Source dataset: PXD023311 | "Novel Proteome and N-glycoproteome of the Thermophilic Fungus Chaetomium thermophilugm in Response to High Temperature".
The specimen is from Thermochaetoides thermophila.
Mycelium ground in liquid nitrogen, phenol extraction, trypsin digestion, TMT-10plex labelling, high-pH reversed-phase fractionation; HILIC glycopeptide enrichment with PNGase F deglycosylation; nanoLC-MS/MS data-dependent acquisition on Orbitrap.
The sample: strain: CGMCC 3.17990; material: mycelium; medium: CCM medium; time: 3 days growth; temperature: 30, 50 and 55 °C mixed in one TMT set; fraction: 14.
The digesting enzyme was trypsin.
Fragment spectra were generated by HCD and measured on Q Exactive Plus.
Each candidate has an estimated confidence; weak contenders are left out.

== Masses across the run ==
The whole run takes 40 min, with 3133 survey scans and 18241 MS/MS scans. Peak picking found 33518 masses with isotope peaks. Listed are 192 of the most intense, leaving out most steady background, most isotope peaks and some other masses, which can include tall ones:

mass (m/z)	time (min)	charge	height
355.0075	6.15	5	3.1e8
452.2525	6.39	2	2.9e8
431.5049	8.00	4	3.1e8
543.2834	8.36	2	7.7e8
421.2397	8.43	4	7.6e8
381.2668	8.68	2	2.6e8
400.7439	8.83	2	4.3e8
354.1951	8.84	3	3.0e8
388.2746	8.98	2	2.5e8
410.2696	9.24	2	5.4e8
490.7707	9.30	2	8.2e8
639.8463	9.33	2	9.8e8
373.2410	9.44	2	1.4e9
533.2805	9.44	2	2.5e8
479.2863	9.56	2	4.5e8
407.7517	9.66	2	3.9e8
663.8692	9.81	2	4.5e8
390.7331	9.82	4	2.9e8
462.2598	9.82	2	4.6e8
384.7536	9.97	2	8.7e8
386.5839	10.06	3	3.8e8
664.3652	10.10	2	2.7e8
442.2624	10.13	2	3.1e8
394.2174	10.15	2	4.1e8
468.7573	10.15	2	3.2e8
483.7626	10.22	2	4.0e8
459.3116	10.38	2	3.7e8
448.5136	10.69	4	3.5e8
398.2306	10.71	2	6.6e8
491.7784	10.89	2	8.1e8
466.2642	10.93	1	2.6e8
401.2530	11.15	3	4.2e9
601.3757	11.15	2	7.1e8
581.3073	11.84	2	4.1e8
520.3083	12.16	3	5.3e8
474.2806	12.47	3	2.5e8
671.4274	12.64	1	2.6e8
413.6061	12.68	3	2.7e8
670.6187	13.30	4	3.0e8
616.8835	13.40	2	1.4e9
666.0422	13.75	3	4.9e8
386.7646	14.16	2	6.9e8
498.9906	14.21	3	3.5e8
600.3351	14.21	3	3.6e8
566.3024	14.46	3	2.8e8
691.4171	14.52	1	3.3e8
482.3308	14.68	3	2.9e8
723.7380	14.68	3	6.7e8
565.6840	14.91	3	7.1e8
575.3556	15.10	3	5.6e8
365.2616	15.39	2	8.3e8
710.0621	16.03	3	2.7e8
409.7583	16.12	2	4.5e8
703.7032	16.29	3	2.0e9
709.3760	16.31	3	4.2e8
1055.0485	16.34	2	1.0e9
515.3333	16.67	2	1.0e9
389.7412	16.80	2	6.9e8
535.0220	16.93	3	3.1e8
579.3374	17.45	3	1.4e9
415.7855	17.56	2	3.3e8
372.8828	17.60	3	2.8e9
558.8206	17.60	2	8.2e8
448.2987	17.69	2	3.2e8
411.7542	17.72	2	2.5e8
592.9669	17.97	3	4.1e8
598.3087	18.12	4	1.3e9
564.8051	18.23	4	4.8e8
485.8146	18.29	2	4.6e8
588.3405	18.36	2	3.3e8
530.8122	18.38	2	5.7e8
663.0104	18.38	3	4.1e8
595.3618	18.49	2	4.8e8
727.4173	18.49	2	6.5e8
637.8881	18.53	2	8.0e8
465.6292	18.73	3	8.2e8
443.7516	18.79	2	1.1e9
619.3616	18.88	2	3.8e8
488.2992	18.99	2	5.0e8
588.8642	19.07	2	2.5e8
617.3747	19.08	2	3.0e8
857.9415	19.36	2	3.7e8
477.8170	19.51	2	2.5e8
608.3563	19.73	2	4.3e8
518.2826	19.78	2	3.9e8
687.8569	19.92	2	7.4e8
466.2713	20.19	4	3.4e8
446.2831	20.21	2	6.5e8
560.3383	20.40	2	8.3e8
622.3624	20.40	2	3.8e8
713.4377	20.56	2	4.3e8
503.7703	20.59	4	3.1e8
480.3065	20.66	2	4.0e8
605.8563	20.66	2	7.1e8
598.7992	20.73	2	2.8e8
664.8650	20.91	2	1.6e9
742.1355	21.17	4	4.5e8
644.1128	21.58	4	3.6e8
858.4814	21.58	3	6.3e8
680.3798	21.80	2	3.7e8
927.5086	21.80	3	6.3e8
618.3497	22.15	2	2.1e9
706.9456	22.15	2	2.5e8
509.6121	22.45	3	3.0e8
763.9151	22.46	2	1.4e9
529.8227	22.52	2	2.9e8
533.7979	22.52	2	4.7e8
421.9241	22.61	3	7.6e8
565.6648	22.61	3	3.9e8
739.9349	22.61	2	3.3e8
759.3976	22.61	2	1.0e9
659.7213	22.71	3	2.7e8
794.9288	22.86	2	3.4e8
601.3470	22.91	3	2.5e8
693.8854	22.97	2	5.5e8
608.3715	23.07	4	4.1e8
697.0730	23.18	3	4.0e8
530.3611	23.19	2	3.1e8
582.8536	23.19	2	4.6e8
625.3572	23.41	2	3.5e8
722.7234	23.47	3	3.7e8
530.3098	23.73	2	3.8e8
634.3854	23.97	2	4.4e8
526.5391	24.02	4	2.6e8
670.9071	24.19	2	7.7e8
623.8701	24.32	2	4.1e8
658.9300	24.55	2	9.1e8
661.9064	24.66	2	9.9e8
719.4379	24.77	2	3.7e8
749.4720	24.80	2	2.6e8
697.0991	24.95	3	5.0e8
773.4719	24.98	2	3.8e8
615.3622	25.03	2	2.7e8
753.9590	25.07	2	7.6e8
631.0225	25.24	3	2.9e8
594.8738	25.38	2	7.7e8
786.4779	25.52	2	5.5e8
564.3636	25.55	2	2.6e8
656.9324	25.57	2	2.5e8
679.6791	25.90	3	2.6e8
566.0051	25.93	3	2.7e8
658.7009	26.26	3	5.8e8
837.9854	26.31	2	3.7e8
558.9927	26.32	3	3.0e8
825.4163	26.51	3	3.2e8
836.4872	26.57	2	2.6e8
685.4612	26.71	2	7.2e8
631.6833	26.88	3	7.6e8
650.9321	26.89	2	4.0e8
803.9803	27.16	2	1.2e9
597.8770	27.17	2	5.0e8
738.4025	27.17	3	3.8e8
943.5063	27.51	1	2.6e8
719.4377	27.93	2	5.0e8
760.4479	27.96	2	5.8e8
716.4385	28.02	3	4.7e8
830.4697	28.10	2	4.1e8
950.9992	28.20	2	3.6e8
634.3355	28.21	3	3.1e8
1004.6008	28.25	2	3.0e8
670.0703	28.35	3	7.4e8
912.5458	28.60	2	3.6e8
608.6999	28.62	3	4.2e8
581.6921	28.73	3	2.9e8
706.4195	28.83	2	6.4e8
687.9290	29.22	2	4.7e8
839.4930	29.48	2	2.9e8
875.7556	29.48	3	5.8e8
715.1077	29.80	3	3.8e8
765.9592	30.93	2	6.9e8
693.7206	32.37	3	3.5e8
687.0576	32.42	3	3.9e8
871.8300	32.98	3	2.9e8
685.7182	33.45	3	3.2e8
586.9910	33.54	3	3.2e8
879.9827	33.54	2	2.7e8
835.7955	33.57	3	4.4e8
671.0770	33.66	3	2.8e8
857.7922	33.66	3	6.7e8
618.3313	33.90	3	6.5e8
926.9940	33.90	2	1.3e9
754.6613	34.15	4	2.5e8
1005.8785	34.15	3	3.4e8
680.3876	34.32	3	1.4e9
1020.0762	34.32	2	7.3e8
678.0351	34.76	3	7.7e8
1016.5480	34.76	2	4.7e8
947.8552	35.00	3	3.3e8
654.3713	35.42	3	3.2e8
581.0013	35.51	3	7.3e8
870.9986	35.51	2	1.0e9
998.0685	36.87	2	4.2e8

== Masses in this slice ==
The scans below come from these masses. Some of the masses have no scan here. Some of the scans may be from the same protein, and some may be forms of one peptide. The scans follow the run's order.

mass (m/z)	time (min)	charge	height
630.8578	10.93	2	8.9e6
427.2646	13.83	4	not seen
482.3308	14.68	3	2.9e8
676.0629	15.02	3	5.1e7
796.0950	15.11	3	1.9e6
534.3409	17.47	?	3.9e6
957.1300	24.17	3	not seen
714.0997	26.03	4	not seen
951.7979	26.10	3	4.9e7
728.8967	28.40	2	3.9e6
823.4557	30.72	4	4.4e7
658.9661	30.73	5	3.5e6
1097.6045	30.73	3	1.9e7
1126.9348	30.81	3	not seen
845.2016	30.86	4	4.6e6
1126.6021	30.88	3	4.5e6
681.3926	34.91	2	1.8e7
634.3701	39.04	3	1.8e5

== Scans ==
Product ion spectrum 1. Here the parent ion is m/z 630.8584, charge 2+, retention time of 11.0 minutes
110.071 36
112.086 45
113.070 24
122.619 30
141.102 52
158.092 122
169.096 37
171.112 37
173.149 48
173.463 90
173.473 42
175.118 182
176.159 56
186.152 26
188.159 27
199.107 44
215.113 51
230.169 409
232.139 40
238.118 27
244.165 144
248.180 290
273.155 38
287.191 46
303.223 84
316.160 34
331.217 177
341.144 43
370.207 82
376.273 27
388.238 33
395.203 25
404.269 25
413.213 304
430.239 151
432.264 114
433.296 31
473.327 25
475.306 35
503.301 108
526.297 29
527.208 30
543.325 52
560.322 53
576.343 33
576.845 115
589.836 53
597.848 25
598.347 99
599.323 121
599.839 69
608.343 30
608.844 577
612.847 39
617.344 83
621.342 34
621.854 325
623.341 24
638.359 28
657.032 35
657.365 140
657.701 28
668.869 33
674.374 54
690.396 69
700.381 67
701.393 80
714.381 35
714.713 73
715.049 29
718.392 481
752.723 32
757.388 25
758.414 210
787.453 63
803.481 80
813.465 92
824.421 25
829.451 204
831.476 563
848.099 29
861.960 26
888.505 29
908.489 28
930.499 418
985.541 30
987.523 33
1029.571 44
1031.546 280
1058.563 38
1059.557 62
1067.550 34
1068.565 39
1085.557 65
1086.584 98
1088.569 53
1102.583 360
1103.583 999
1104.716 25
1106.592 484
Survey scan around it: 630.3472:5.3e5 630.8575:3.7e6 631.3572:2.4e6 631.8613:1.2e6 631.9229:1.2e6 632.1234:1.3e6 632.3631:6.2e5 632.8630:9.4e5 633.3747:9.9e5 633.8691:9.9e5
Interpretation: [+229.1629]-TTAGGTLPTGR (99%)
Protein: Uncharacterized protein (CTHT_0022180, G0S413, Chaetomium thermophilum)
Peak labels:
- immonium R-NH3, 112.086
- y1-NH3, 158.092
- y1, 175.118
- y2-NH3, 215.113
- cleaved tag, 230.169
- y2, 232.139
- a1, 303.223
- y3-NH3, 316.160
- b1, 331.217
- a2, 404.269
- y4-NH3, 413.213
- y4, 430.239
- b2, 432.264
- a3, 475.306
- b3, 503.301
- y5-NH3, 526.297
- y5, 543.325
- b4, 560.322
- b5, 617.344
- parent-H2O²⁺, 621.854
- a6, 690.396
- b6-H2O, 700.381
- y7, 701.393
- b6, 718.392
- y8, 758.414
- a7, 803.481
- b7-H2O, 813.465
- y9, 829.451
- b7, 831.476
- y10, 930.499
- b9, 1029.571
- b10, 1086.584

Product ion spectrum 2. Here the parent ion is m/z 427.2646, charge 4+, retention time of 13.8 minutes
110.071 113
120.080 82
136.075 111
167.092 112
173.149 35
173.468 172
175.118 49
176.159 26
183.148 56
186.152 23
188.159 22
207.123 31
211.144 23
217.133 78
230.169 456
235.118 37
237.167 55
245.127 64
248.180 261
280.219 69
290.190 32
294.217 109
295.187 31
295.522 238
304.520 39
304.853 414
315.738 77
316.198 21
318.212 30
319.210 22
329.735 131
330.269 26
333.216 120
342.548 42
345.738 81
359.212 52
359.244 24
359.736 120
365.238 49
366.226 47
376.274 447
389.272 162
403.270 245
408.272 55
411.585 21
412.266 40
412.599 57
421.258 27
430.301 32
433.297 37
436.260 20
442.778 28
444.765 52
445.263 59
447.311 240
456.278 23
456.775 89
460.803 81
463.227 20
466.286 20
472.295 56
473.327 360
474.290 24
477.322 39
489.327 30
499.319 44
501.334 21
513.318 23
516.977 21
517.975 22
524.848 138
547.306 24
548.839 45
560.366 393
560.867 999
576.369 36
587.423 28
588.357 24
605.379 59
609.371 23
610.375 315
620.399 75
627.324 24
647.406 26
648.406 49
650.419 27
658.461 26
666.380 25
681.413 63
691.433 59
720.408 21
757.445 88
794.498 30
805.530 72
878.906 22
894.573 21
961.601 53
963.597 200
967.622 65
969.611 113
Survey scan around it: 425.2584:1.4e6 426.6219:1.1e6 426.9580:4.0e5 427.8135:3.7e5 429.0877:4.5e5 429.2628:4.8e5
Interpretation: [+229.1629]-K[+229.1629]MH[+57.0215]LAYAK[+229.1629] (70%); else something else (30%)
Protein: Dipeptidyl peptidase 3 (CTHT_0009590, G0S0D1, Chaetomium thermophilum), if the peptide is right
Peak labels:
- immonium H, 110.071
- immonium Y, 136.075
- cleaved tag, 230.169
- b1²⁺, 294.217
- b3³⁺, 304.853
- b4³⁺, 342.548
- y1-NH3, 359.244
- b2²⁺, 359.736
- b5³⁺, 366.226
- y1, 376.274
- y2, 447.311
- b3²⁺, 456.775
- b4²⁺, 513.318
- b5²⁺, 548.839
- b1, 587.423
- y3, 610.375
- y4, 681.413
- y5, 794.498

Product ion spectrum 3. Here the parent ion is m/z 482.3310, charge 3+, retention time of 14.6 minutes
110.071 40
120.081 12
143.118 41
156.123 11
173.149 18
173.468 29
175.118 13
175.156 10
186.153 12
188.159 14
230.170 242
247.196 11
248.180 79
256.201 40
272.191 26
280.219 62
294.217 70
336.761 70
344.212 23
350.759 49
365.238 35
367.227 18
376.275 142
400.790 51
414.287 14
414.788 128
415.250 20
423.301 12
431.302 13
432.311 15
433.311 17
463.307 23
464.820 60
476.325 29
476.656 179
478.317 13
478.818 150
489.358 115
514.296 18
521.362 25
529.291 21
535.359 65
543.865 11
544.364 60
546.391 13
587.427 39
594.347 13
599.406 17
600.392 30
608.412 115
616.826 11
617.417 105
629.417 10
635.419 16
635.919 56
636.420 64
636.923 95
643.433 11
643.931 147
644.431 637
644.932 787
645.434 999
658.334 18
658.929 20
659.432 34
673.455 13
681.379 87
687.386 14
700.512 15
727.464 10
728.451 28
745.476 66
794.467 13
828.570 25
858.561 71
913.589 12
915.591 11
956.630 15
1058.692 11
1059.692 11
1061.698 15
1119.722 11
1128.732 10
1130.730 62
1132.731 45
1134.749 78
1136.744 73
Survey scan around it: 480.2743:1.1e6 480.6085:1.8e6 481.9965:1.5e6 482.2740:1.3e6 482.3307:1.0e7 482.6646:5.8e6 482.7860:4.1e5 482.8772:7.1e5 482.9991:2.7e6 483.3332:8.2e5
Interpretation: [+229.1629]-K[+229.1629]LNAAIK[+229.1629] (40%); else [+229.1629]-K[+229.1629]INAALK[+229.1629] (40%); else something else (20%)
These differ only by I and L, which have the same mass.
Protein: Uncharacterized protein (CTHT_0066860, G0SGM4, Chaetomium thermophilum), if the peptide is right
Peak labels, taking the likeliest candidate:
- cleaved tag, 230.170
- y3-NH3²⁺, 272.191
- b1²⁺, 294.217
- b2²⁺, 350.759
- y1, 376.275
- parent-H2O³⁺, 476.325
- parent-NH3³⁺, 476.656
- b5²⁺, 478.818
- y2, 489.358
- b6²⁺, 535.359
- b1, 587.427
- b2, 700.512
- y5-NH3, 728.451
- y5, 745.476
- y6, 858.561
- b5, 956.630

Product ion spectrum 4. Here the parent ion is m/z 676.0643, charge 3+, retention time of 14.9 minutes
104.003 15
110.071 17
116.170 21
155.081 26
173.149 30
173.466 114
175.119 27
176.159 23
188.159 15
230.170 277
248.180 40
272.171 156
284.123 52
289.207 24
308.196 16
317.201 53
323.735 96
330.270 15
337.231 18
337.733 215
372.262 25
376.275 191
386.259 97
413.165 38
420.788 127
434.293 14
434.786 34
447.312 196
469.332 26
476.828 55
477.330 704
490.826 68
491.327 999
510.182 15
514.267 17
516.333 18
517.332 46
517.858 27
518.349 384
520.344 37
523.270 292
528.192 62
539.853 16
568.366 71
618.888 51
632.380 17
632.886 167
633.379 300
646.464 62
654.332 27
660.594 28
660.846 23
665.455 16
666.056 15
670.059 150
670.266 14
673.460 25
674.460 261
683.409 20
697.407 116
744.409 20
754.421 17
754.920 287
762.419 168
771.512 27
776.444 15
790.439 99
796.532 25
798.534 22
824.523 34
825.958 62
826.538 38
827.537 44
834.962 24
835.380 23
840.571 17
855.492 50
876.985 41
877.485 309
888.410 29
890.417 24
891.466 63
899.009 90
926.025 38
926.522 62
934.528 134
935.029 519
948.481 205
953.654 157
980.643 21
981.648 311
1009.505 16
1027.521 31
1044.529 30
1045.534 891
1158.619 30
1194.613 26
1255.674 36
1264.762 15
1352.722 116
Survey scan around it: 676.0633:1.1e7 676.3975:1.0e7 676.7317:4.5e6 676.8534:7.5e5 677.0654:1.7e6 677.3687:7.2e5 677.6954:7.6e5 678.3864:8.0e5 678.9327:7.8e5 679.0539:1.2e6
Interpretation: no confident match

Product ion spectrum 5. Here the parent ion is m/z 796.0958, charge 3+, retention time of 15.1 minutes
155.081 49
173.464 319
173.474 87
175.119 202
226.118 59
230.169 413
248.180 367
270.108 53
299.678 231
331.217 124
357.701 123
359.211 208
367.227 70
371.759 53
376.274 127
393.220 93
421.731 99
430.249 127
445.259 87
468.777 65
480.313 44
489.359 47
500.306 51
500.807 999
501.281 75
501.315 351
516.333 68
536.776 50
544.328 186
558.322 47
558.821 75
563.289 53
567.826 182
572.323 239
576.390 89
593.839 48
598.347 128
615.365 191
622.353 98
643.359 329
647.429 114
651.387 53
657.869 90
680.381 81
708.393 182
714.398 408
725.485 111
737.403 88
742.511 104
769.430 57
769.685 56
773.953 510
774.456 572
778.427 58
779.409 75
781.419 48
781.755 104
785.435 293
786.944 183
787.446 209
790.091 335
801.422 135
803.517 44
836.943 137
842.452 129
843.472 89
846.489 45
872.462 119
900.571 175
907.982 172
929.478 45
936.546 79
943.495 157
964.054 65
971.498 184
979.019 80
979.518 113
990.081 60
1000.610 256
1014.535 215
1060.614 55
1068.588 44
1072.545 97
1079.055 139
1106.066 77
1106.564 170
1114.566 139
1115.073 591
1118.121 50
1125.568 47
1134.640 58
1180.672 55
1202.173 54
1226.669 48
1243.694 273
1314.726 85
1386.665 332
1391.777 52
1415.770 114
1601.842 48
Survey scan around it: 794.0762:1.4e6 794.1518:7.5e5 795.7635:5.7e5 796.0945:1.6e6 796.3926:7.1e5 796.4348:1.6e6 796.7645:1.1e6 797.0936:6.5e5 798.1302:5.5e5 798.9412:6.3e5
Interpretation: [+229.1629]-EAAAAAAGETAGADGSNPLK[+229.1629]R (99%)
Protein: ATP-dependent RNA helicase (CTHT_0006600, G0RYG4, Chaetomium thermophilum)
Peak labels:
- y1, 175.119
- cleaved tag, 230.169
- a1, 331.217
- b1, 359.211
- y4²⁺, 371.759
- b2, 430.249
- y7²⁺, 500.807
- b3, 501.281
- a4, 544.328
- y8²⁺, 558.322
- b4, 572.323
- y9²⁺, 593.839
- a5, 615.365
- y10²⁺, 622.353
- b5, 643.359
- y11²⁺, 657.869
- y12²⁺, 708.393
- b6, 714.398
- y4-NH3, 725.485
- y4, 742.511
- b7, 785.435
- parent-H2O³⁺, 790.091
- y14²⁺, 801.422
- y15²⁺, 836.943
- b8, 842.452
- y16²⁺, 872.462
- y17²⁺, 907.982
- y18²⁺, 943.495
- b9, 971.498
- y19²⁺, 979.019
- y19²⁺ M+1, 979.518
- y7, 1000.610
- y20²⁺, 1014.535
- b10, 1072.545
- b11-H2O, 1125.568
- y10-NH3, 1226.669
- y10, 1243.694
- y11, 1314.726
- b14, 1386.665
- y12, 1415.770
- y14, 1601.842

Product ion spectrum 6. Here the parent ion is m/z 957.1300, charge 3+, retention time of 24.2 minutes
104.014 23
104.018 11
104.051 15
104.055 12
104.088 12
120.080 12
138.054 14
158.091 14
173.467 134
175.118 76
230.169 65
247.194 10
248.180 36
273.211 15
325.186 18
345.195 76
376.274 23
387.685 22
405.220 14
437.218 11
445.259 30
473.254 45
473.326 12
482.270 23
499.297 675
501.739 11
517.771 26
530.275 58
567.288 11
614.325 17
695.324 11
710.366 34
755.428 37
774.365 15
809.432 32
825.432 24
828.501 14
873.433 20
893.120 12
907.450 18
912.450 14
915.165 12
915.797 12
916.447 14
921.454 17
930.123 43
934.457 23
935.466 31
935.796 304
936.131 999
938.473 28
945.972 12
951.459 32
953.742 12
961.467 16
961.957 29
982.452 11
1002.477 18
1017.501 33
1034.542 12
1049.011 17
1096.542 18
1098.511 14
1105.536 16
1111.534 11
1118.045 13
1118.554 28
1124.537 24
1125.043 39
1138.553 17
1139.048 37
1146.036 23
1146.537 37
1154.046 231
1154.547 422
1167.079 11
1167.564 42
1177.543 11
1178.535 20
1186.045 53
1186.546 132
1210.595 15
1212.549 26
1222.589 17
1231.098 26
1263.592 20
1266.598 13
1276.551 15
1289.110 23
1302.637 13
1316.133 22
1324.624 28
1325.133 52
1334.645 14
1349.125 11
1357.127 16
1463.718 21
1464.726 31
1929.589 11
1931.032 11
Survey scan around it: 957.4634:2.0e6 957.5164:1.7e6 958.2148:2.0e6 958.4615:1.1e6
Interpretation: [+229.1629]-DQGPM[+15.9949]VEC[+57.0215]NIGFIETYRDPAGVR (99%)
Protein: Dipeptidyl peptidase 3 (CTHT_0009590, G0S0D1, Chaetomium thermophilum)
Peak labels:
- immonium M, 104.051
- immonium F, 120.080
- y1-NH3, 158.091
- y1, 175.118
- cleaved tag, 230.169
- internal-PAGV, 325.186
- b1, 345.195
- a2, 445.259
- b2, 473.254
- y5-NH3, 482.270
- y5, 499.297
- y9²⁺, 517.771
- b3, 530.275
- y6, 614.325
- b5-CH4SO, 710.366
- b5, 774.365
- b6-CH4SO, 809.432
- b6, 873.433
- y16²⁺, 934.457
- parent-CH4SO³⁺, 935.796
- b7-CH4SO, 938.473
- parent-NH3³⁺, 951.459
- b7, 1002.477
- y9-NH3, 1017.501
- y9, 1034.542
- b8-CH4SO, 1098.511
- b18-NH3²⁺, 1177.543
- b18²⁺, 1186.045
- b18²⁺ M+1, 1186.546
- b9-CH4SO, 1212.549
- b9, 1276.551
- y13-NH3, 1463.718
- y13-NH3 M+1, 1464.726

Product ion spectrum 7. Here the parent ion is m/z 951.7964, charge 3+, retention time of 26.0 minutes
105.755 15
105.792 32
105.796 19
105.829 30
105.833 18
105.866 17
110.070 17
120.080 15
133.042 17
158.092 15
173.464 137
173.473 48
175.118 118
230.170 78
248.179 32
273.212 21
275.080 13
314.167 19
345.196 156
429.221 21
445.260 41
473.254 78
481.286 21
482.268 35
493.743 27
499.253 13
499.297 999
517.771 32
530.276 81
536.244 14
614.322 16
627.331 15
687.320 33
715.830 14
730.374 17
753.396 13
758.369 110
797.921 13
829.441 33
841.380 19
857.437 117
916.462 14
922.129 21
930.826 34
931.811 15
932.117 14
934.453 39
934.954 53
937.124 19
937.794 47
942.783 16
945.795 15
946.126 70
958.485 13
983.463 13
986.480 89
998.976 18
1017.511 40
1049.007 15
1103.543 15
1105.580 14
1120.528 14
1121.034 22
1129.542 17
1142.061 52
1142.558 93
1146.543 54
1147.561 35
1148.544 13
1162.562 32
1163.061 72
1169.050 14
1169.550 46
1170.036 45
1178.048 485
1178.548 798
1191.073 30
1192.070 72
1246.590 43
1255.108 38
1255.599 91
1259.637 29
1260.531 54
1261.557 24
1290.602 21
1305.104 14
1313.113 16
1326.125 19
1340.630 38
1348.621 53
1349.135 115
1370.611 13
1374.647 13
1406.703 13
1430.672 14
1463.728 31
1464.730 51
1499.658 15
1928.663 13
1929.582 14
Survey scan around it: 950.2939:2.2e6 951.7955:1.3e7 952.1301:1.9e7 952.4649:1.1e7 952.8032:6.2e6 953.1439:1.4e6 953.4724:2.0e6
Relative to scan 6, this peptide measures about 16.00 Da lighter. Recurring here: scan 6's b1, b2, b3, y1, y5, y6, y9²⁺ and y16²⁺. Moved by the same mass, divided by the ion's charge: scan 6's b5 to 758.369, b6 to 857.437, b7 to 986.480, b18²⁺ to 1178.048.
Interpretation: [+229.1629]-DQGPMVEC[+57.0215]NIGFIETYRDPAGVR (99%)
Protein: Dipeptidyl peptidase 3 (CTHT_0009590, G0S0D1, Chaetomium thermophilum)
Peak labels:
- immonium F, 120.080
- immonium C(cam), 133.042
- y1-NH3, 158.092
- y1, 175.118
- cleaved tag, 230.170
- internal-C[+57.0215]N, 275.080
- b1, 345.196
- a2, 445.260
- b2, 473.254
- y5-NH3, 482.268
- y5, 499.297
- y9²⁺, 517.771
- b3, 530.276
- internal-TYRD, 536.244
- y6, 614.322
- b4, 627.331
- a5, 730.374
- y7-NH3, 753.396
- b5, 758.369
- a6, 829.441
- b6, 857.437
- y8-NH3, 916.462
- y16²⁺, 934.453
- y16²⁺ M+1, 934.954
- parent-H2O³⁺, 945.795
- parent-NH3³⁺, 946.126
- a7, 958.485
- b7, 986.480
- y17²⁺, 998.976
- y9-NH3, 1017.511
- b17²⁺, 1120.528
- b17²⁺ M+1, 1121.034
- y10-NH3, 1146.543
- y20²⁺, 1162.562
- y20²⁺ M+1, 1163.061
- b18-H2O²⁺, 1169.050
- b18²⁺, 1178.048
- b18²⁺ M+1, 1178.548
- y21²⁺, 1191.073
- y22-NH3²⁺, 1246.590
- y22²⁺, 1255.108
- y22²⁺ M+1, 1255.599
- y11-NH3, 1259.637
- b21²⁺, 1290.602
- y12-NH3, 1406.703
- b11, 1430.672
- y13-NH3, 1463.728
- y13-NH3 M+1, 1464.730

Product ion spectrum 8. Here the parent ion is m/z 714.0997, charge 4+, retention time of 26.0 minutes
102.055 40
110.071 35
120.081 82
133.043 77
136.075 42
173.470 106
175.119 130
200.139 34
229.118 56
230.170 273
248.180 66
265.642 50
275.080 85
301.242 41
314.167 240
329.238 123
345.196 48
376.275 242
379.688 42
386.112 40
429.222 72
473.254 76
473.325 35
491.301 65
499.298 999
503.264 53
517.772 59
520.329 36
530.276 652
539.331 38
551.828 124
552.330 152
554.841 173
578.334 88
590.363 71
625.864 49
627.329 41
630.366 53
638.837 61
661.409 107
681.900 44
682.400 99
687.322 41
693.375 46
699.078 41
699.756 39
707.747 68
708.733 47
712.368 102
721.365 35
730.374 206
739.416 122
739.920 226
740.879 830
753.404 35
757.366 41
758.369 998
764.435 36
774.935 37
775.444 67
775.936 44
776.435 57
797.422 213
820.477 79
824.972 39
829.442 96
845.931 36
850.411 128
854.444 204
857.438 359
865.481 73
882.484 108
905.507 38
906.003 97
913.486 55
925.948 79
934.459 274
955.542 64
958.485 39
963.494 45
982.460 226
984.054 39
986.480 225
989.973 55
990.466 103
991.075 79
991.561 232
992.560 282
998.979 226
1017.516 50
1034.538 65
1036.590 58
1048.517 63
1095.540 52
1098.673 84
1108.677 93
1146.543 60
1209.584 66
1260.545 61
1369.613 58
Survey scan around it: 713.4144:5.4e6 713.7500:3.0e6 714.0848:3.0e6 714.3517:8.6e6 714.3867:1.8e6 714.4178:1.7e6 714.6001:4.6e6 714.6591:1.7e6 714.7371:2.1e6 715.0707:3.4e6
The same neutral mass as scan 7, at another charge and at about the same time. Recurring here: that scan's b5, b6, b7, y1, y5, y9²⁺, y16²⁺ and y17²⁺.
Interpretation: [+229.1629]-DQGPMVEC[+57.0215]NIGFIETYRDPAGVR (99%)
Protein: Dipeptidyl peptidase 3 (CTHT_0009590, G0S0D1, Chaetomium thermophilum)
Peak labels:
- immonium E, 102.055
- immonium F, 120.081
- immonium C(cam), 133.043
- immonium Y, 136.075
- y1, 175.119
- internal-VE, 229.118
- cleaved tag, 230.170
- internal-C[+57.0215]N, 275.080
- b1, 345.196
- b2, 473.254
- y5, 499.298
- y9²⁺, 517.772
- b3, 530.276
- b4, 627.329
- y11²⁺, 638.837
- y12²⁺, 712.368
- a5, 730.374
- y13²⁺, 740.879
- y7-NH3, 753.404
- b5, 758.369
- y14²⁺, 797.422
- a6, 829.442
- y15-NH3²⁺, 845.931
- y15²⁺, 854.444
- b6, 857.438
- y16-NH3²⁺, 925.948
- y16²⁺, 934.459
- a7, 958.485
- b7, 986.480
- y17-H2O²⁺, 989.973
- y17-NH3²⁺, 990.466
- y17²⁺, 998.979
- y9-NH3, 1017.516
- y9, 1034.538
- y18²⁺, 1048.517
- y10-NH3, 1146.543
- b9, 1260.545

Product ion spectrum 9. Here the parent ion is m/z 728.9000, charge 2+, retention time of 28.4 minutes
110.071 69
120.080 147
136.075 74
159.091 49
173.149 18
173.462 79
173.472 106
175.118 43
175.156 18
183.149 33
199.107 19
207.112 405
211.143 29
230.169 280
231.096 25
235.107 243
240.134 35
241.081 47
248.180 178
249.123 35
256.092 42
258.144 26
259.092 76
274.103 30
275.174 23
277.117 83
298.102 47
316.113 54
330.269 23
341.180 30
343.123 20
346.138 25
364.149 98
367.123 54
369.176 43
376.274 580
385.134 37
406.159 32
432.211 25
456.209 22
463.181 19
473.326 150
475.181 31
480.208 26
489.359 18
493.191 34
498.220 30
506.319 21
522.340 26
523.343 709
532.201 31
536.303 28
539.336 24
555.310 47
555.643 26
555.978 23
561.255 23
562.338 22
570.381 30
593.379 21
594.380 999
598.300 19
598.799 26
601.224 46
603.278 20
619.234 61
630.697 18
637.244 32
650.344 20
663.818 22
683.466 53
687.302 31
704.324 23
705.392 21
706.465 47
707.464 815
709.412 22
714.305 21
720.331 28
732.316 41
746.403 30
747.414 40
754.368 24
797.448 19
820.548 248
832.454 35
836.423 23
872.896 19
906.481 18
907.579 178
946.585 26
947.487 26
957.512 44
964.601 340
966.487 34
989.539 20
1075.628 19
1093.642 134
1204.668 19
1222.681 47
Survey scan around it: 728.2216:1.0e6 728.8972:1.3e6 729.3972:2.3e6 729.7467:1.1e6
Interpretation: SFEEGSLLAFK[+229.1629] (99%)
Protein: Dipeptidyl peptidase 3 (CTHT_0009590, G0S0D1, Chaetomium thermophilum)
Peak labels:
- immonium F, 120.080
- a2, 207.112
- cleaved tag, 230.169
- internal-EE-CO, 231.096
- b2, 235.107
- internal-GSL-H2O, 240.134
- internal-EE-H2O, 241.081
- internal-FE-CO, 249.123
- internal-EGS-H2O, 256.092
- internal-GSL, 258.144
- internal-EE, 259.092
- internal-EGS, 274.103
- internal-FE, 277.117
- internal-EEG-H2O, 298.102
- internal-EEG, 316.113
- b3-H2O, 346.138
- b3, 364.149
- y1, 376.274
- internal-FEE, 406.159
- internal-FEEG, 463.181
- b4-H2O, 475.181
- b4, 493.191
- y2-NH3, 506.319
- y2, 523.343
- b5-H2O, 532.201
- y3, 594.380
- b6-H2O, 619.234
- b6, 637.244
- y4, 707.464
- b7-H2O, 732.316
- y5, 820.548
- y6, 907.579
- y7-H2O, 946.585
- y7, 964.601
- y8-H2O, 1075.628
- y8, 1093.642
- y9-H2O, 1204.668
- y9, 1222.681

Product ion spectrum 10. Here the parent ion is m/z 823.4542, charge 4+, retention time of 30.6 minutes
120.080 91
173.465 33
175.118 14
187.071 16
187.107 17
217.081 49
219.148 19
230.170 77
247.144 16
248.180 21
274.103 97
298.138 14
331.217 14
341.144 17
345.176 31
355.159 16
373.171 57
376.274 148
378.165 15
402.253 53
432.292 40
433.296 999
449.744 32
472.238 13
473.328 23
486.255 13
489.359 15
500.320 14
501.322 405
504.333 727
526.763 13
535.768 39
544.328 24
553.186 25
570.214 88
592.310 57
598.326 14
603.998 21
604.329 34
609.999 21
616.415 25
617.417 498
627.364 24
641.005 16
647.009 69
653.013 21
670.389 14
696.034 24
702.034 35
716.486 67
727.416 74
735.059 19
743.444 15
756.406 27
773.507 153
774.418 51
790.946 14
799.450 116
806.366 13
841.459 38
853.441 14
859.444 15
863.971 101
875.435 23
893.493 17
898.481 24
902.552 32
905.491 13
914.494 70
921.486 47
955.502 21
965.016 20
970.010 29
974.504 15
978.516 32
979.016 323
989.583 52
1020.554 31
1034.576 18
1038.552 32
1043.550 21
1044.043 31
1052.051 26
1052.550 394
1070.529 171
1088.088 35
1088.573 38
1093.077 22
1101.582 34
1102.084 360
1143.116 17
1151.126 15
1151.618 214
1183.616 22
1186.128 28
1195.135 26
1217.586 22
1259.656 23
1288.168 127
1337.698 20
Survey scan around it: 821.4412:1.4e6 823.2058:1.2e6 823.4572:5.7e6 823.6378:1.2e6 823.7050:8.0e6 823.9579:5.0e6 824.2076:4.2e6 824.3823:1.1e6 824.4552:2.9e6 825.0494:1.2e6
Interpretation: [+229.1629]-TAVPENGGDIGK[+229.1629]ETEFVVSEGVLAGK[+229.1629] (99%)
Protein: Dipeptidyl peptidase 3 (CTHT_0009590, G0S0D1, Chaetomium thermophilum)
Peak labels:
- immonium F, 120.080
- internal-EG, 187.071
- internal-VS, 187.107
- internal-SE, 217.081
- internal-FV-CO, 219.148
- cleaved tag, 230.170
- internal-FV, 247.144
- internal-SEG, 274.103
- b1, 331.217
- internal-PEN, 341.144
- internal-VSEG, 373.171
- y1, 376.274
- internal-TEF, 378.165
- b2, 402.253
- y2, 433.296
- a3, 473.328
- b3, 501.322
- y3, 504.333
- internal-GK[+229.1629]E, 544.328
- internal-PENGGD, 570.214
- y4, 617.417
- y5, 716.486
- b5, 727.416
- y6, 773.507
- b12²⁺, 799.450
- b6, 841.459
- b13²⁺, 863.971
- b7, 898.481
- y7, 902.552
- b14-H2O²⁺, 905.491
- b14²⁺, 914.494
- b8, 955.502
- b15-H2O²⁺, 970.010
- b15²⁺, 979.016
- y8, 989.583
- b16-H2O²⁺, 1043.550
- b16-NH3²⁺, 1044.043
- b16²⁺, 1052.550
- b9, 1070.529
- b17-H2O²⁺, 1093.077
- b17²⁺, 1102.084
- b18²⁺, 1151.618
- b10, 1183.616
- b19-H2O²⁺, 1186.128
- b19²⁺, 1195.135
- b20²⁺, 1259.656
- b21²⁺, 1288.168
- b22²⁺, 1337.698

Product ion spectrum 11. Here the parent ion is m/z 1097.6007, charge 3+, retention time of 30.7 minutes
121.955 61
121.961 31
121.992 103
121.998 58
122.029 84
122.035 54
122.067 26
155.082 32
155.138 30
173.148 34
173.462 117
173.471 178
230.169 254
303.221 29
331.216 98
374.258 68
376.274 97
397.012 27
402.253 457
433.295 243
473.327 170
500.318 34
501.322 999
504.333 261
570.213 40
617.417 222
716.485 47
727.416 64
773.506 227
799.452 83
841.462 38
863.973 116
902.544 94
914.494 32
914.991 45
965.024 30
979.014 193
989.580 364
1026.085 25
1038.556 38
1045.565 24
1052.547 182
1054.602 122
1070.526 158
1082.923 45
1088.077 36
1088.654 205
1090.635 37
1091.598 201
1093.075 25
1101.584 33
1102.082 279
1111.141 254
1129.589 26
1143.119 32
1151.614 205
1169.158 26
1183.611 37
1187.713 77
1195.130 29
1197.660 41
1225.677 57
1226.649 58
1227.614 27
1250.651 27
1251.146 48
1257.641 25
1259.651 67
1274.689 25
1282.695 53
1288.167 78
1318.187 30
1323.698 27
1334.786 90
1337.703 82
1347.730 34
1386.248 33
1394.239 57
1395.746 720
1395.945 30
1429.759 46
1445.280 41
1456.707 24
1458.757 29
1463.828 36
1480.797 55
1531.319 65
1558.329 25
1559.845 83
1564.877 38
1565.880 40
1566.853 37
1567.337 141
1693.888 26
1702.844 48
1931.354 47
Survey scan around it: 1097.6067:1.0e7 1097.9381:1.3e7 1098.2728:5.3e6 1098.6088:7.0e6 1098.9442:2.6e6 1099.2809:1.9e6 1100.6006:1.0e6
The same neutral mass as scan 10, in a different charge state and at about the same time. The peaks in common include that scan's y1, y2, y3, y4, y5, y6, y7 and y8.
Interpretation: [+229.1629]-TAVPENGGDIGK[+229.1629]ETEFVVSEGVLAGK[+229.1629] (99%)
Protein: Dipeptidyl peptidase 3 (CTHT_0009590, G0S0D1, Chaetomium thermophilum)
Peak labels:
- cleaved tag, 230.169
- a1, 303.221
- b1, 331.216
- a2, 374.258
- y1, 376.274
- b2, 402.253
- y2, 433.295
- a3, 473.327
- b3, 501.322
- y3, 504.333
- internal-PENGGD, 570.213
- y4, 617.417
- y5, 716.485
- b5, 727.416
- y6, 773.506
- b12²⁺, 799.452
- b6, 841.462
- b13²⁺, 863.973
- y7, 902.544
- b14²⁺, 914.494
- b14²⁺ M+1, 914.991
- b15²⁺, 979.014
- y8, 989.580
- y15²⁺, 1026.085
- b16²⁺, 1052.547
- y16²⁺, 1054.602
- b9, 1070.526
- y9, 1088.654
- parent-H2O³⁺, 1091.598
- b17-H2O²⁺, 1093.075
- b17²⁺, 1102.082
- y17²⁺, 1111.141
- b18²⁺, 1151.614
- b10, 1183.611
- y10, 1187.713
- b19²⁺, 1195.130
- y20²⁺, 1225.677
- b20-H2O²⁺, 1250.651
- b20-NH3²⁺, 1251.146
- b20²⁺, 1259.651
- y21²⁺, 1282.695
- b21²⁺, 1288.167
- y11, 1334.786
- b22²⁺, 1337.703
- b23²⁺, 1394.239
- y23²⁺, 1395.746
- b24²⁺, 1429.759
- y24²⁺, 1445.280
- y12, 1463.828
- y25²⁺, 1480.797
- y13, 1564.877
- y13 M+1, 1565.880

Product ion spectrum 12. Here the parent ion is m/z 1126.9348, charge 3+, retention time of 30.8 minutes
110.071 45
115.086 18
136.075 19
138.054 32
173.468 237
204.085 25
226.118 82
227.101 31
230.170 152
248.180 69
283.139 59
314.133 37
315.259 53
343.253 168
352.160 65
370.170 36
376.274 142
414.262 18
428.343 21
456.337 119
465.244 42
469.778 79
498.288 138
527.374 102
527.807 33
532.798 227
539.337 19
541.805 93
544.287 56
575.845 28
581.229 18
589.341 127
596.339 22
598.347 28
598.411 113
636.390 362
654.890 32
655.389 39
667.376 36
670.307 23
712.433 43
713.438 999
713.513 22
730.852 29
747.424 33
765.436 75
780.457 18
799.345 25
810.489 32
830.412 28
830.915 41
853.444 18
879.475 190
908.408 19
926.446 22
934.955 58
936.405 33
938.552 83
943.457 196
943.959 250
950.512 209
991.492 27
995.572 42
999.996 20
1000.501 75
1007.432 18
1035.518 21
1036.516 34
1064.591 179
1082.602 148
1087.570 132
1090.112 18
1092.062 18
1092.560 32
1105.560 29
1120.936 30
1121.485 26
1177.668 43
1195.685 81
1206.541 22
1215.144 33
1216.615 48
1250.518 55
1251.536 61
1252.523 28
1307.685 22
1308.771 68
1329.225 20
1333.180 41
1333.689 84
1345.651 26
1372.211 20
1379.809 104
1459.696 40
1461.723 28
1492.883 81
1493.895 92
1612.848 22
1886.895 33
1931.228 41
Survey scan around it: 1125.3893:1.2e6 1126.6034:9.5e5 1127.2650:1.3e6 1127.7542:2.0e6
Interpretation: [+229.1629]-IIAADPQGSILALPESLNEEHANEPYK[+229.1629] at M+1 (99%)
Protein: Cystathionine beta-synthase (CTHT_0022050, G0S402, Chaetomium thermophilum)
Peak labels:
- immonium H, 110.071
- immonium Y, 136.075
- internal-PQ, 226.118
- internal-PE, 227.101
- cleaved tag, 230.170
- internal-PQG, 283.139
- internal-PES, 314.133
- a1, 315.259
- b1, 343.253
- internal-PQGS, 370.170
- y1, 376.274
- a2, 428.343
- b2, 456.337
- b3, 527.374
- y2, 539.337
- y7²⁺, 544.287
- internal-PQGSIL, 596.339
- b4, 598.411
- y3, 636.390
- internal-PESLNE, 670.307
- b5, 713.438
- y4-H2O, 747.424
- y4, 765.436
- b6, 810.489
- y12²⁺, 830.412
- y12²⁺ M+1, 830.915
- y5, 879.475
- b7, 938.552
- y14²⁺, 943.457
- y14²⁺ M+1, 943.959
- y6, 950.512
- y15-NH3²⁺, 991.492
- b8, 995.572
- y15²⁺, 999.996
- y15²⁺ M+1, 1000.501
- y16²⁺, 1035.518
- b9-H2O, 1064.591
- b9, 1082.602
- y7, 1087.570
- y17²⁺, 1092.062
- y17²⁺ M+1, 1092.560
- parent-NH3³⁺, 1120.936
- b10-H2O, 1177.668
- b10, 1195.685
- y8, 1216.615
- b11, 1308.771
- y22²⁺, 1333.180
- y22²⁺ M+1, 1333.689
- y9, 1345.651
- b12, 1379.809
- y10, 1459.696
- y25²⁺, 1461.723
- b13, 1492.883
- b13 M+1, 1493.895

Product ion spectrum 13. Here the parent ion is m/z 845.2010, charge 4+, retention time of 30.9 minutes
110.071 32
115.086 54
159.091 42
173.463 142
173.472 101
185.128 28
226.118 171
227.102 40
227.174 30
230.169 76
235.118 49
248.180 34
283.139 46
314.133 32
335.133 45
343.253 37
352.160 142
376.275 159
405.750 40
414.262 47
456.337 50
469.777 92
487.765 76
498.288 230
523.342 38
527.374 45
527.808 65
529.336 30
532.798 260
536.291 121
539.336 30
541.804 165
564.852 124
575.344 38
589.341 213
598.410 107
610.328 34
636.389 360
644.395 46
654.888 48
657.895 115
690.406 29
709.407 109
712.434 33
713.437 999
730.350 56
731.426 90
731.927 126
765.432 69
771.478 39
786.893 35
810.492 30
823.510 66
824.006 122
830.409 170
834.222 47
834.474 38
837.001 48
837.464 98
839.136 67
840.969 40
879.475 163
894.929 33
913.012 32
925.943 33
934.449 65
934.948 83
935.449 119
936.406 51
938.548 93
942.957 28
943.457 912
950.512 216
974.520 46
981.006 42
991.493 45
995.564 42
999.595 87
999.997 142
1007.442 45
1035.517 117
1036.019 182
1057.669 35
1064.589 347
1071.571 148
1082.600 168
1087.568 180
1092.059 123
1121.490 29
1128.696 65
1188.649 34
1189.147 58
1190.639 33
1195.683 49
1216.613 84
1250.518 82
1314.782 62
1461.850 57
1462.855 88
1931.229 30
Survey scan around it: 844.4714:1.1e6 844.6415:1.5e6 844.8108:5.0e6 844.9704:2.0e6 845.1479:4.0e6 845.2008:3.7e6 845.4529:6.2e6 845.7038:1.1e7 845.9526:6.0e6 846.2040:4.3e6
Interpretation: [+229.1629]-IIAADPQGSILALPESLNEEHANEPYK[+229.1629] (99%)
Protein: Cystathionine beta-synthase (CTHT_0022050, G0S402, Chaetomium thermophilum)
Peak labels:
- immonium H, 110.071
- internal-IA, 185.128
- internal-PQ, 226.118
- internal-PE, 227.102
- internal-IL, 227.174
- cleaved tag, 230.169
- internal-PQG, 283.139
- internal-PES, 314.133
- b1, 343.253
- y1, 376.275
- b2, 456.337
- b3, 527.374
- y2, 539.336
- b4, 598.410
- y3, 636.389
- b5, 713.437
- y10²⁺, 730.350
- y4, 765.432
- y11²⁺, 786.893
- b6, 810.492
- y12²⁺, 830.409
- y5, 879.475
- y13²⁺, 894.929
- y14-H2O²⁺, 934.449
- y14-NH3²⁺, 934.948
- y14-NH3²⁺ M+1, 935.449
- b7, 938.548
- y14²⁺, 943.457
- y6, 950.512
- y15-NH3²⁺, 991.493
- b8, 995.564
- y15²⁺, 999.997
- y16²⁺, 1035.517
- y16²⁺ M+1, 1036.019
- b9-H2O, 1064.589
- b9, 1082.600
- y7, 1087.568
- y17²⁺, 1092.059
- b10, 1195.683
- y8, 1216.613

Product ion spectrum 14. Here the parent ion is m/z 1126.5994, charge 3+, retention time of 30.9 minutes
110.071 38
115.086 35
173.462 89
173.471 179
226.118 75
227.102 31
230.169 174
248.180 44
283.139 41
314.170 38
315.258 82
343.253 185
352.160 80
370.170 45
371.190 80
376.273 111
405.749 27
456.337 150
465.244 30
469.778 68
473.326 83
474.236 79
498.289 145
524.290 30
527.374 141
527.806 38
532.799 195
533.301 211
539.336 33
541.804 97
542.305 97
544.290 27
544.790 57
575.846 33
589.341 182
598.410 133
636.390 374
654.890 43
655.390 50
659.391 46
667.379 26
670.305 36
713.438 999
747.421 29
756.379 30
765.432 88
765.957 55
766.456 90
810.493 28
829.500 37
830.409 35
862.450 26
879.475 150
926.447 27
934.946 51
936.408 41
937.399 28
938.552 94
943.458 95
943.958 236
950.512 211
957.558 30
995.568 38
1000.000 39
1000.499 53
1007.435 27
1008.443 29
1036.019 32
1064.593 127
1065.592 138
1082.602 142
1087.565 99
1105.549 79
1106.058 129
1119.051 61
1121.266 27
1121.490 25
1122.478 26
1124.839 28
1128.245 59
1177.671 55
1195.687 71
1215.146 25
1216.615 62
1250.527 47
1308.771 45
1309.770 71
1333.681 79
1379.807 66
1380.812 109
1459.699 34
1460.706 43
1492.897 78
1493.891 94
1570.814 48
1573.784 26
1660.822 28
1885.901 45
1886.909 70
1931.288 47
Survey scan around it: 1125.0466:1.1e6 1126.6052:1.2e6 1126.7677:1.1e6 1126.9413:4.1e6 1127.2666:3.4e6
The same neutral mass as scan 13, in a different charge state and at about the same time. Shared peaks include scan 13's y4, y5, y6, y7, y8, y12²⁺, y14²⁺ and y15²⁺.
Interpretation: [+229.1629]-IIAADPQGSILALPESLNEEHANEPYK[+229.1629] (99%)
Protein: Cystathionine beta-synthase (CTHT_0022050, G0S402, Chaetomium thermophilum)
Peak labels:
- immonium H, 110.071
- internal-PQ, 226.118
- internal-PE, 227.102
- cleaved tag, 230.169
- internal-PQG, 283.139
- a1, 315.258
- b1, 343.253
- internal-PQGS, 370.170
- internal-IAAD, 371.190
- y1, 376.273
- b2, 456.337
- b3, 527.374
- y2, 539.336
- y7²⁺, 544.290
- b4, 598.410
- y3, 636.390
- internal-PESLNE, 670.305
- b5, 713.438
- y4-H2O, 747.421
- y4, 765.432
- b6, 810.493
- y12²⁺, 830.409
- y5-NH3, 862.450
- y5, 879.475
- y14-NH3²⁺, 934.946
- b7, 938.552
- y14²⁺, 943.458
- y6, 950.512
- b8, 995.568
- y15²⁺, 1000.000
- y15²⁺ M+1, 1000.499
- b9-H2O, 1064.593
- b9-H2O M+1, 1065.592
- b9, 1082.602
- y7, 1087.565
- b10-H2O, 1177.671
- b10, 1195.687
- y8, 1216.615
- b11, 1308.771
- b11 M+1, 1309.770
- b12, 1379.807
- b12 M+1, 1380.812
- y10, 1459.699
- y10 M+1, 1460.706
- b13, 1492.897
- b13 M+1, 1493.891
- y14, 1885.901
- y14 M+1, 1886.909

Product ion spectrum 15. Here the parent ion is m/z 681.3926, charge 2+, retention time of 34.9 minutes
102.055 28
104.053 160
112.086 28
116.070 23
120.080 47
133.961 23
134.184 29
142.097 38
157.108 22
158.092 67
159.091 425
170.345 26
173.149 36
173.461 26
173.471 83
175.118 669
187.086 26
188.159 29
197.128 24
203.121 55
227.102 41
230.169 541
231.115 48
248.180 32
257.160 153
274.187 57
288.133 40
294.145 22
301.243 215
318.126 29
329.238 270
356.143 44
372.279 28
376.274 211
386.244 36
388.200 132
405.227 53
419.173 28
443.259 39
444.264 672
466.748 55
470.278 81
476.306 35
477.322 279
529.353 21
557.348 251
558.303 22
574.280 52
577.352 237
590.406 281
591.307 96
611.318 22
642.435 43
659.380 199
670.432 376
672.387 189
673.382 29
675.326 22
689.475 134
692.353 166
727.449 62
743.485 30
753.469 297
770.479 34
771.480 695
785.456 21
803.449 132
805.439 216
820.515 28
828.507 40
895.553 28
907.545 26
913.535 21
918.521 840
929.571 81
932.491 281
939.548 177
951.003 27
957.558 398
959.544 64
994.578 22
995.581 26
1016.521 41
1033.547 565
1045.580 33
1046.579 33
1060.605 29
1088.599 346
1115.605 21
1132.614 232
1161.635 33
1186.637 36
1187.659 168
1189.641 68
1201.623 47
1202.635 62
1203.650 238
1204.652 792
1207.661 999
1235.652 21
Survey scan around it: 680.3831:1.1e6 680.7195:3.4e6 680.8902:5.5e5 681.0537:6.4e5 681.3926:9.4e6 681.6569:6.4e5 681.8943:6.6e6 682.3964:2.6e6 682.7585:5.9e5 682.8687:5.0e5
Interpretation: [+229.1629]-VDLLTWMVR (99%)
Protein: Cystathionine beta-synthase (CTHT_0022050, G0S402, Chaetomium thermophilum)
Peak labels:
- immonium M, 104.053
- immonium R-NH3, 112.086
- y1-H2O, 157.108
- y1-NH3, 158.092
- immonium W, 159.091
- y1, 175.118
- internal-MV-CO, 203.121
- cleaved tag, 230.169
- internal-MV, 231.115
- y2-NH3, 257.160
- y2, 274.187
- internal-TW, 288.133
- a1, 301.243
- internal-WM, 318.126
- b1, 329.238
- y3-NH3, 388.200
- y3, 405.227
- internal-TWM, 419.173
- b2, 444.264
- a3, 529.353
- b3, 557.348
- y4-NH3, 574.280
- y4, 591.307
- a4, 642.435
- b4, 670.432
- parent-H2O²⁺, 672.387
- y5-NH3, 675.326
- y5, 692.353
- a5, 743.485
- b5-H2O, 753.469
- b5, 771.480
- y6, 805.439
- y7, 918.521
- b6-H2O, 939.548
- b6, 957.558
- y8-NH3, 1016.521
- y8, 1033.547
- a7, 1060.605
- b7, 1088.599
- b8, 1187.659
Another precursor seems to contribute: [+229.1629]-VFTPEEISSMVLTK[+229.1629] [z=3] - y1 376.274, b2 476.306, y2 477.322, b3 577.352, y3 590.406, y4 689.475, b5 803.449, y5 820.515, y6 907.545, b6 932.491, y7 994.578, b7 1045.580

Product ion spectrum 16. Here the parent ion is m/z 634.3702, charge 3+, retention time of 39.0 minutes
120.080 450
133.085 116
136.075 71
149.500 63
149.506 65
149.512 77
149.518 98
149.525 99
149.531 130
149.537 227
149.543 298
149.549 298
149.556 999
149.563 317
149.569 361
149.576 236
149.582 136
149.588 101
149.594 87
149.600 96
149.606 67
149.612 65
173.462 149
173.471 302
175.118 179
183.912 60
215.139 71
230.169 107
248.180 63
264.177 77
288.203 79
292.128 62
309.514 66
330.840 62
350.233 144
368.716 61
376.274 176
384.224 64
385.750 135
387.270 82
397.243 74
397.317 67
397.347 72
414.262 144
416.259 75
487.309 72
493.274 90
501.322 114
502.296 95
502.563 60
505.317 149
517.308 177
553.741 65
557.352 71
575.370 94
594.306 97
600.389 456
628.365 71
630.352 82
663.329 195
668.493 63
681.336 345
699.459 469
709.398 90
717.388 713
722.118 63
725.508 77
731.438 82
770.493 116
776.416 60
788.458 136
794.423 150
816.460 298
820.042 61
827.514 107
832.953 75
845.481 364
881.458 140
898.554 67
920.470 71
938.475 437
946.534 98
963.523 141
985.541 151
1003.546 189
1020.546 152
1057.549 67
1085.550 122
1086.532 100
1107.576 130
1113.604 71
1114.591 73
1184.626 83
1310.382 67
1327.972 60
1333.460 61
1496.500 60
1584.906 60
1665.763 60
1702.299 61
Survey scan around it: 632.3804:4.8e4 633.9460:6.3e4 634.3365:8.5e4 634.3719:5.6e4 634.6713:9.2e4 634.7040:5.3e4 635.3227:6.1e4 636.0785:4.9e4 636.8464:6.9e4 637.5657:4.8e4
Interpretation: [+229.1629]-VTAVVAGAGTGGTITGIAR (99%)
Protein: Cystathionine beta-synthase (CTHT_0022050, G0S402, Chaetomium thermophilum)
Peak labels:
- y1, 175.118
- cleaved tag, 230.169
- y4, 416.259
- y11-H2O²⁺, 493.274
- b3, 501.322
- y5, 517.308
- b4, 600.389
- parent-H2O³⁺, 628.365
- b5, 699.459
- y7, 731.438
- b6, 770.493
- y8, 788.458
- b7, 827.514
- y9, 845.481
- b8, 898.554
- y10, 946.534
- y11-H2O, 985.541
- y11, 1003.546
- y12-NH3, 1057.549
- y13-H2O, 1113.604
- y13-NH3, 1114.591
- y14-H2O, 1184.626
Another precursor seems to contribute: [+229.1629]-YGSGSLSGFVSQDVLR [z=3] - y2 288.203, y3 387.270, y4 502.296, b4 594.306, y5 630.352, b5 681.336, y6 717.388, b6 794.423, y7 816.460, b7 881.458, b8 938.475, y8 963.523, y9 1020.546, y10 1107.576

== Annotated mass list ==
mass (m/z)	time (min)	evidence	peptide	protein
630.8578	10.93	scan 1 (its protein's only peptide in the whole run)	[+229.1629]-TTAGGTLPTGR	Uncharacterized protein (G0S413) (rests on one peptide)
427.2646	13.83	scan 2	[+229.1629]-K[+229.1629]MH[+57.0215]LAYAK[+229.1629] (uncertain)	Dipeptidyl peptidase 3 (G0S0D1), if the peptide is right
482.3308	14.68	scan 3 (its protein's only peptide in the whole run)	[+229.1629]-K[+229.1629]LNAAIK[+229.1629] (only a guess)	Uncharacterized protein (G0SGM4), if the peptide is right (rests on one peptide)
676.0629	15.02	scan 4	unknown	-
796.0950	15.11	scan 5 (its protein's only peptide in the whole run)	[+229.1629]-EAAAAAAGETAGADGSNPLK[+229.1629]R	ATP-dependent RNA helicase (G0RYG4) (rests on one peptide)
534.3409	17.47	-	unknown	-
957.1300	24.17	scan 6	[+229.1629]-DQGPM[+15.9949]VEC[+57.0215]NIGFIETYRDPAGVR	Dipeptidyl peptidase 3 (G0S0D1)
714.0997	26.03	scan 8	[+229.1629]-DQGPMVEC[+57.0215]NIGFIETYRDPAGVR	Dipeptidyl peptidase 3 (G0S0D1)
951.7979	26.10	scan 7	[+229.1629]-DQGPMVEC[+57.0215]NIGFIETYRDPAGVR	Dipeptidyl peptidase 3 (G0S0D1)
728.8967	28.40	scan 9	SFEEGSLLAFK[+229.1629]	Dipeptidyl peptidase 3 (G0S0D1)
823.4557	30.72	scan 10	[+229.1629]-TAVPENGGDIGK[+229.1629]ETEFVVSEGVLAGK[+229.1629]	Dipeptidyl peptidase 3 (G0S0D1)
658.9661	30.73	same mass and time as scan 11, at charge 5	[+229.1629]-TAVPENGGDIGK[+229.1629]ETEFVVSEGVLAGK[+229.1629]	Dipeptidyl peptidase 3 (G0S0D1)
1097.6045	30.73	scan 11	[+229.1629]-TAVPENGGDIGK[+229.1629]ETEFVVSEGVLAGK[+229.1629]	Dipeptidyl peptidase 3 (G0S0D1)
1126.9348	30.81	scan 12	[+229.1629]-IIAADPQGSILALPESLNEEHANEPYK[+229.1629] at M+1	Cystathionine beta-synthase (G0S402)
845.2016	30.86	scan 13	[+229.1629]-IIAADPQGSILALPESLNEEHANEPYK[+229.1629]	Cystathionine beta-synthase (G0S402)
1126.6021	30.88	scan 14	[+229.1629]-IIAADPQGSILALPESLNEEHANEPYK[+229.1629]	Cystathionine beta-synthase (G0S402)
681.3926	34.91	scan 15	[+229.1629]-VDLLTWMVR	Cystathionine beta-synthase (G0S402)
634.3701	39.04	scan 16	[+229.1629]-VTAVVAGAGTGGTITGIAR	Cystathionine beta-synthase (G0S402)

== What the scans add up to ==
- Scans 6, 7, 8, 9, 10 and 11: 3 peptides of Dipeptidyl peptidase 3 (CTHT_0009590, G0S0D1, Chaetomium thermophilum). These scans cover residues 216-241, 283-293 and 302-324 of its 717 residues. Scan 2 may belong here too.
- Scans 12, 13, 14, 15 and 16: 3 peptides of Cystathionine beta-synthase (CTHT_0022050, G0S402, Chaetomium thermophilum). These scans cover residues 193-211, 222-248 and 520-528 of its 532 residues.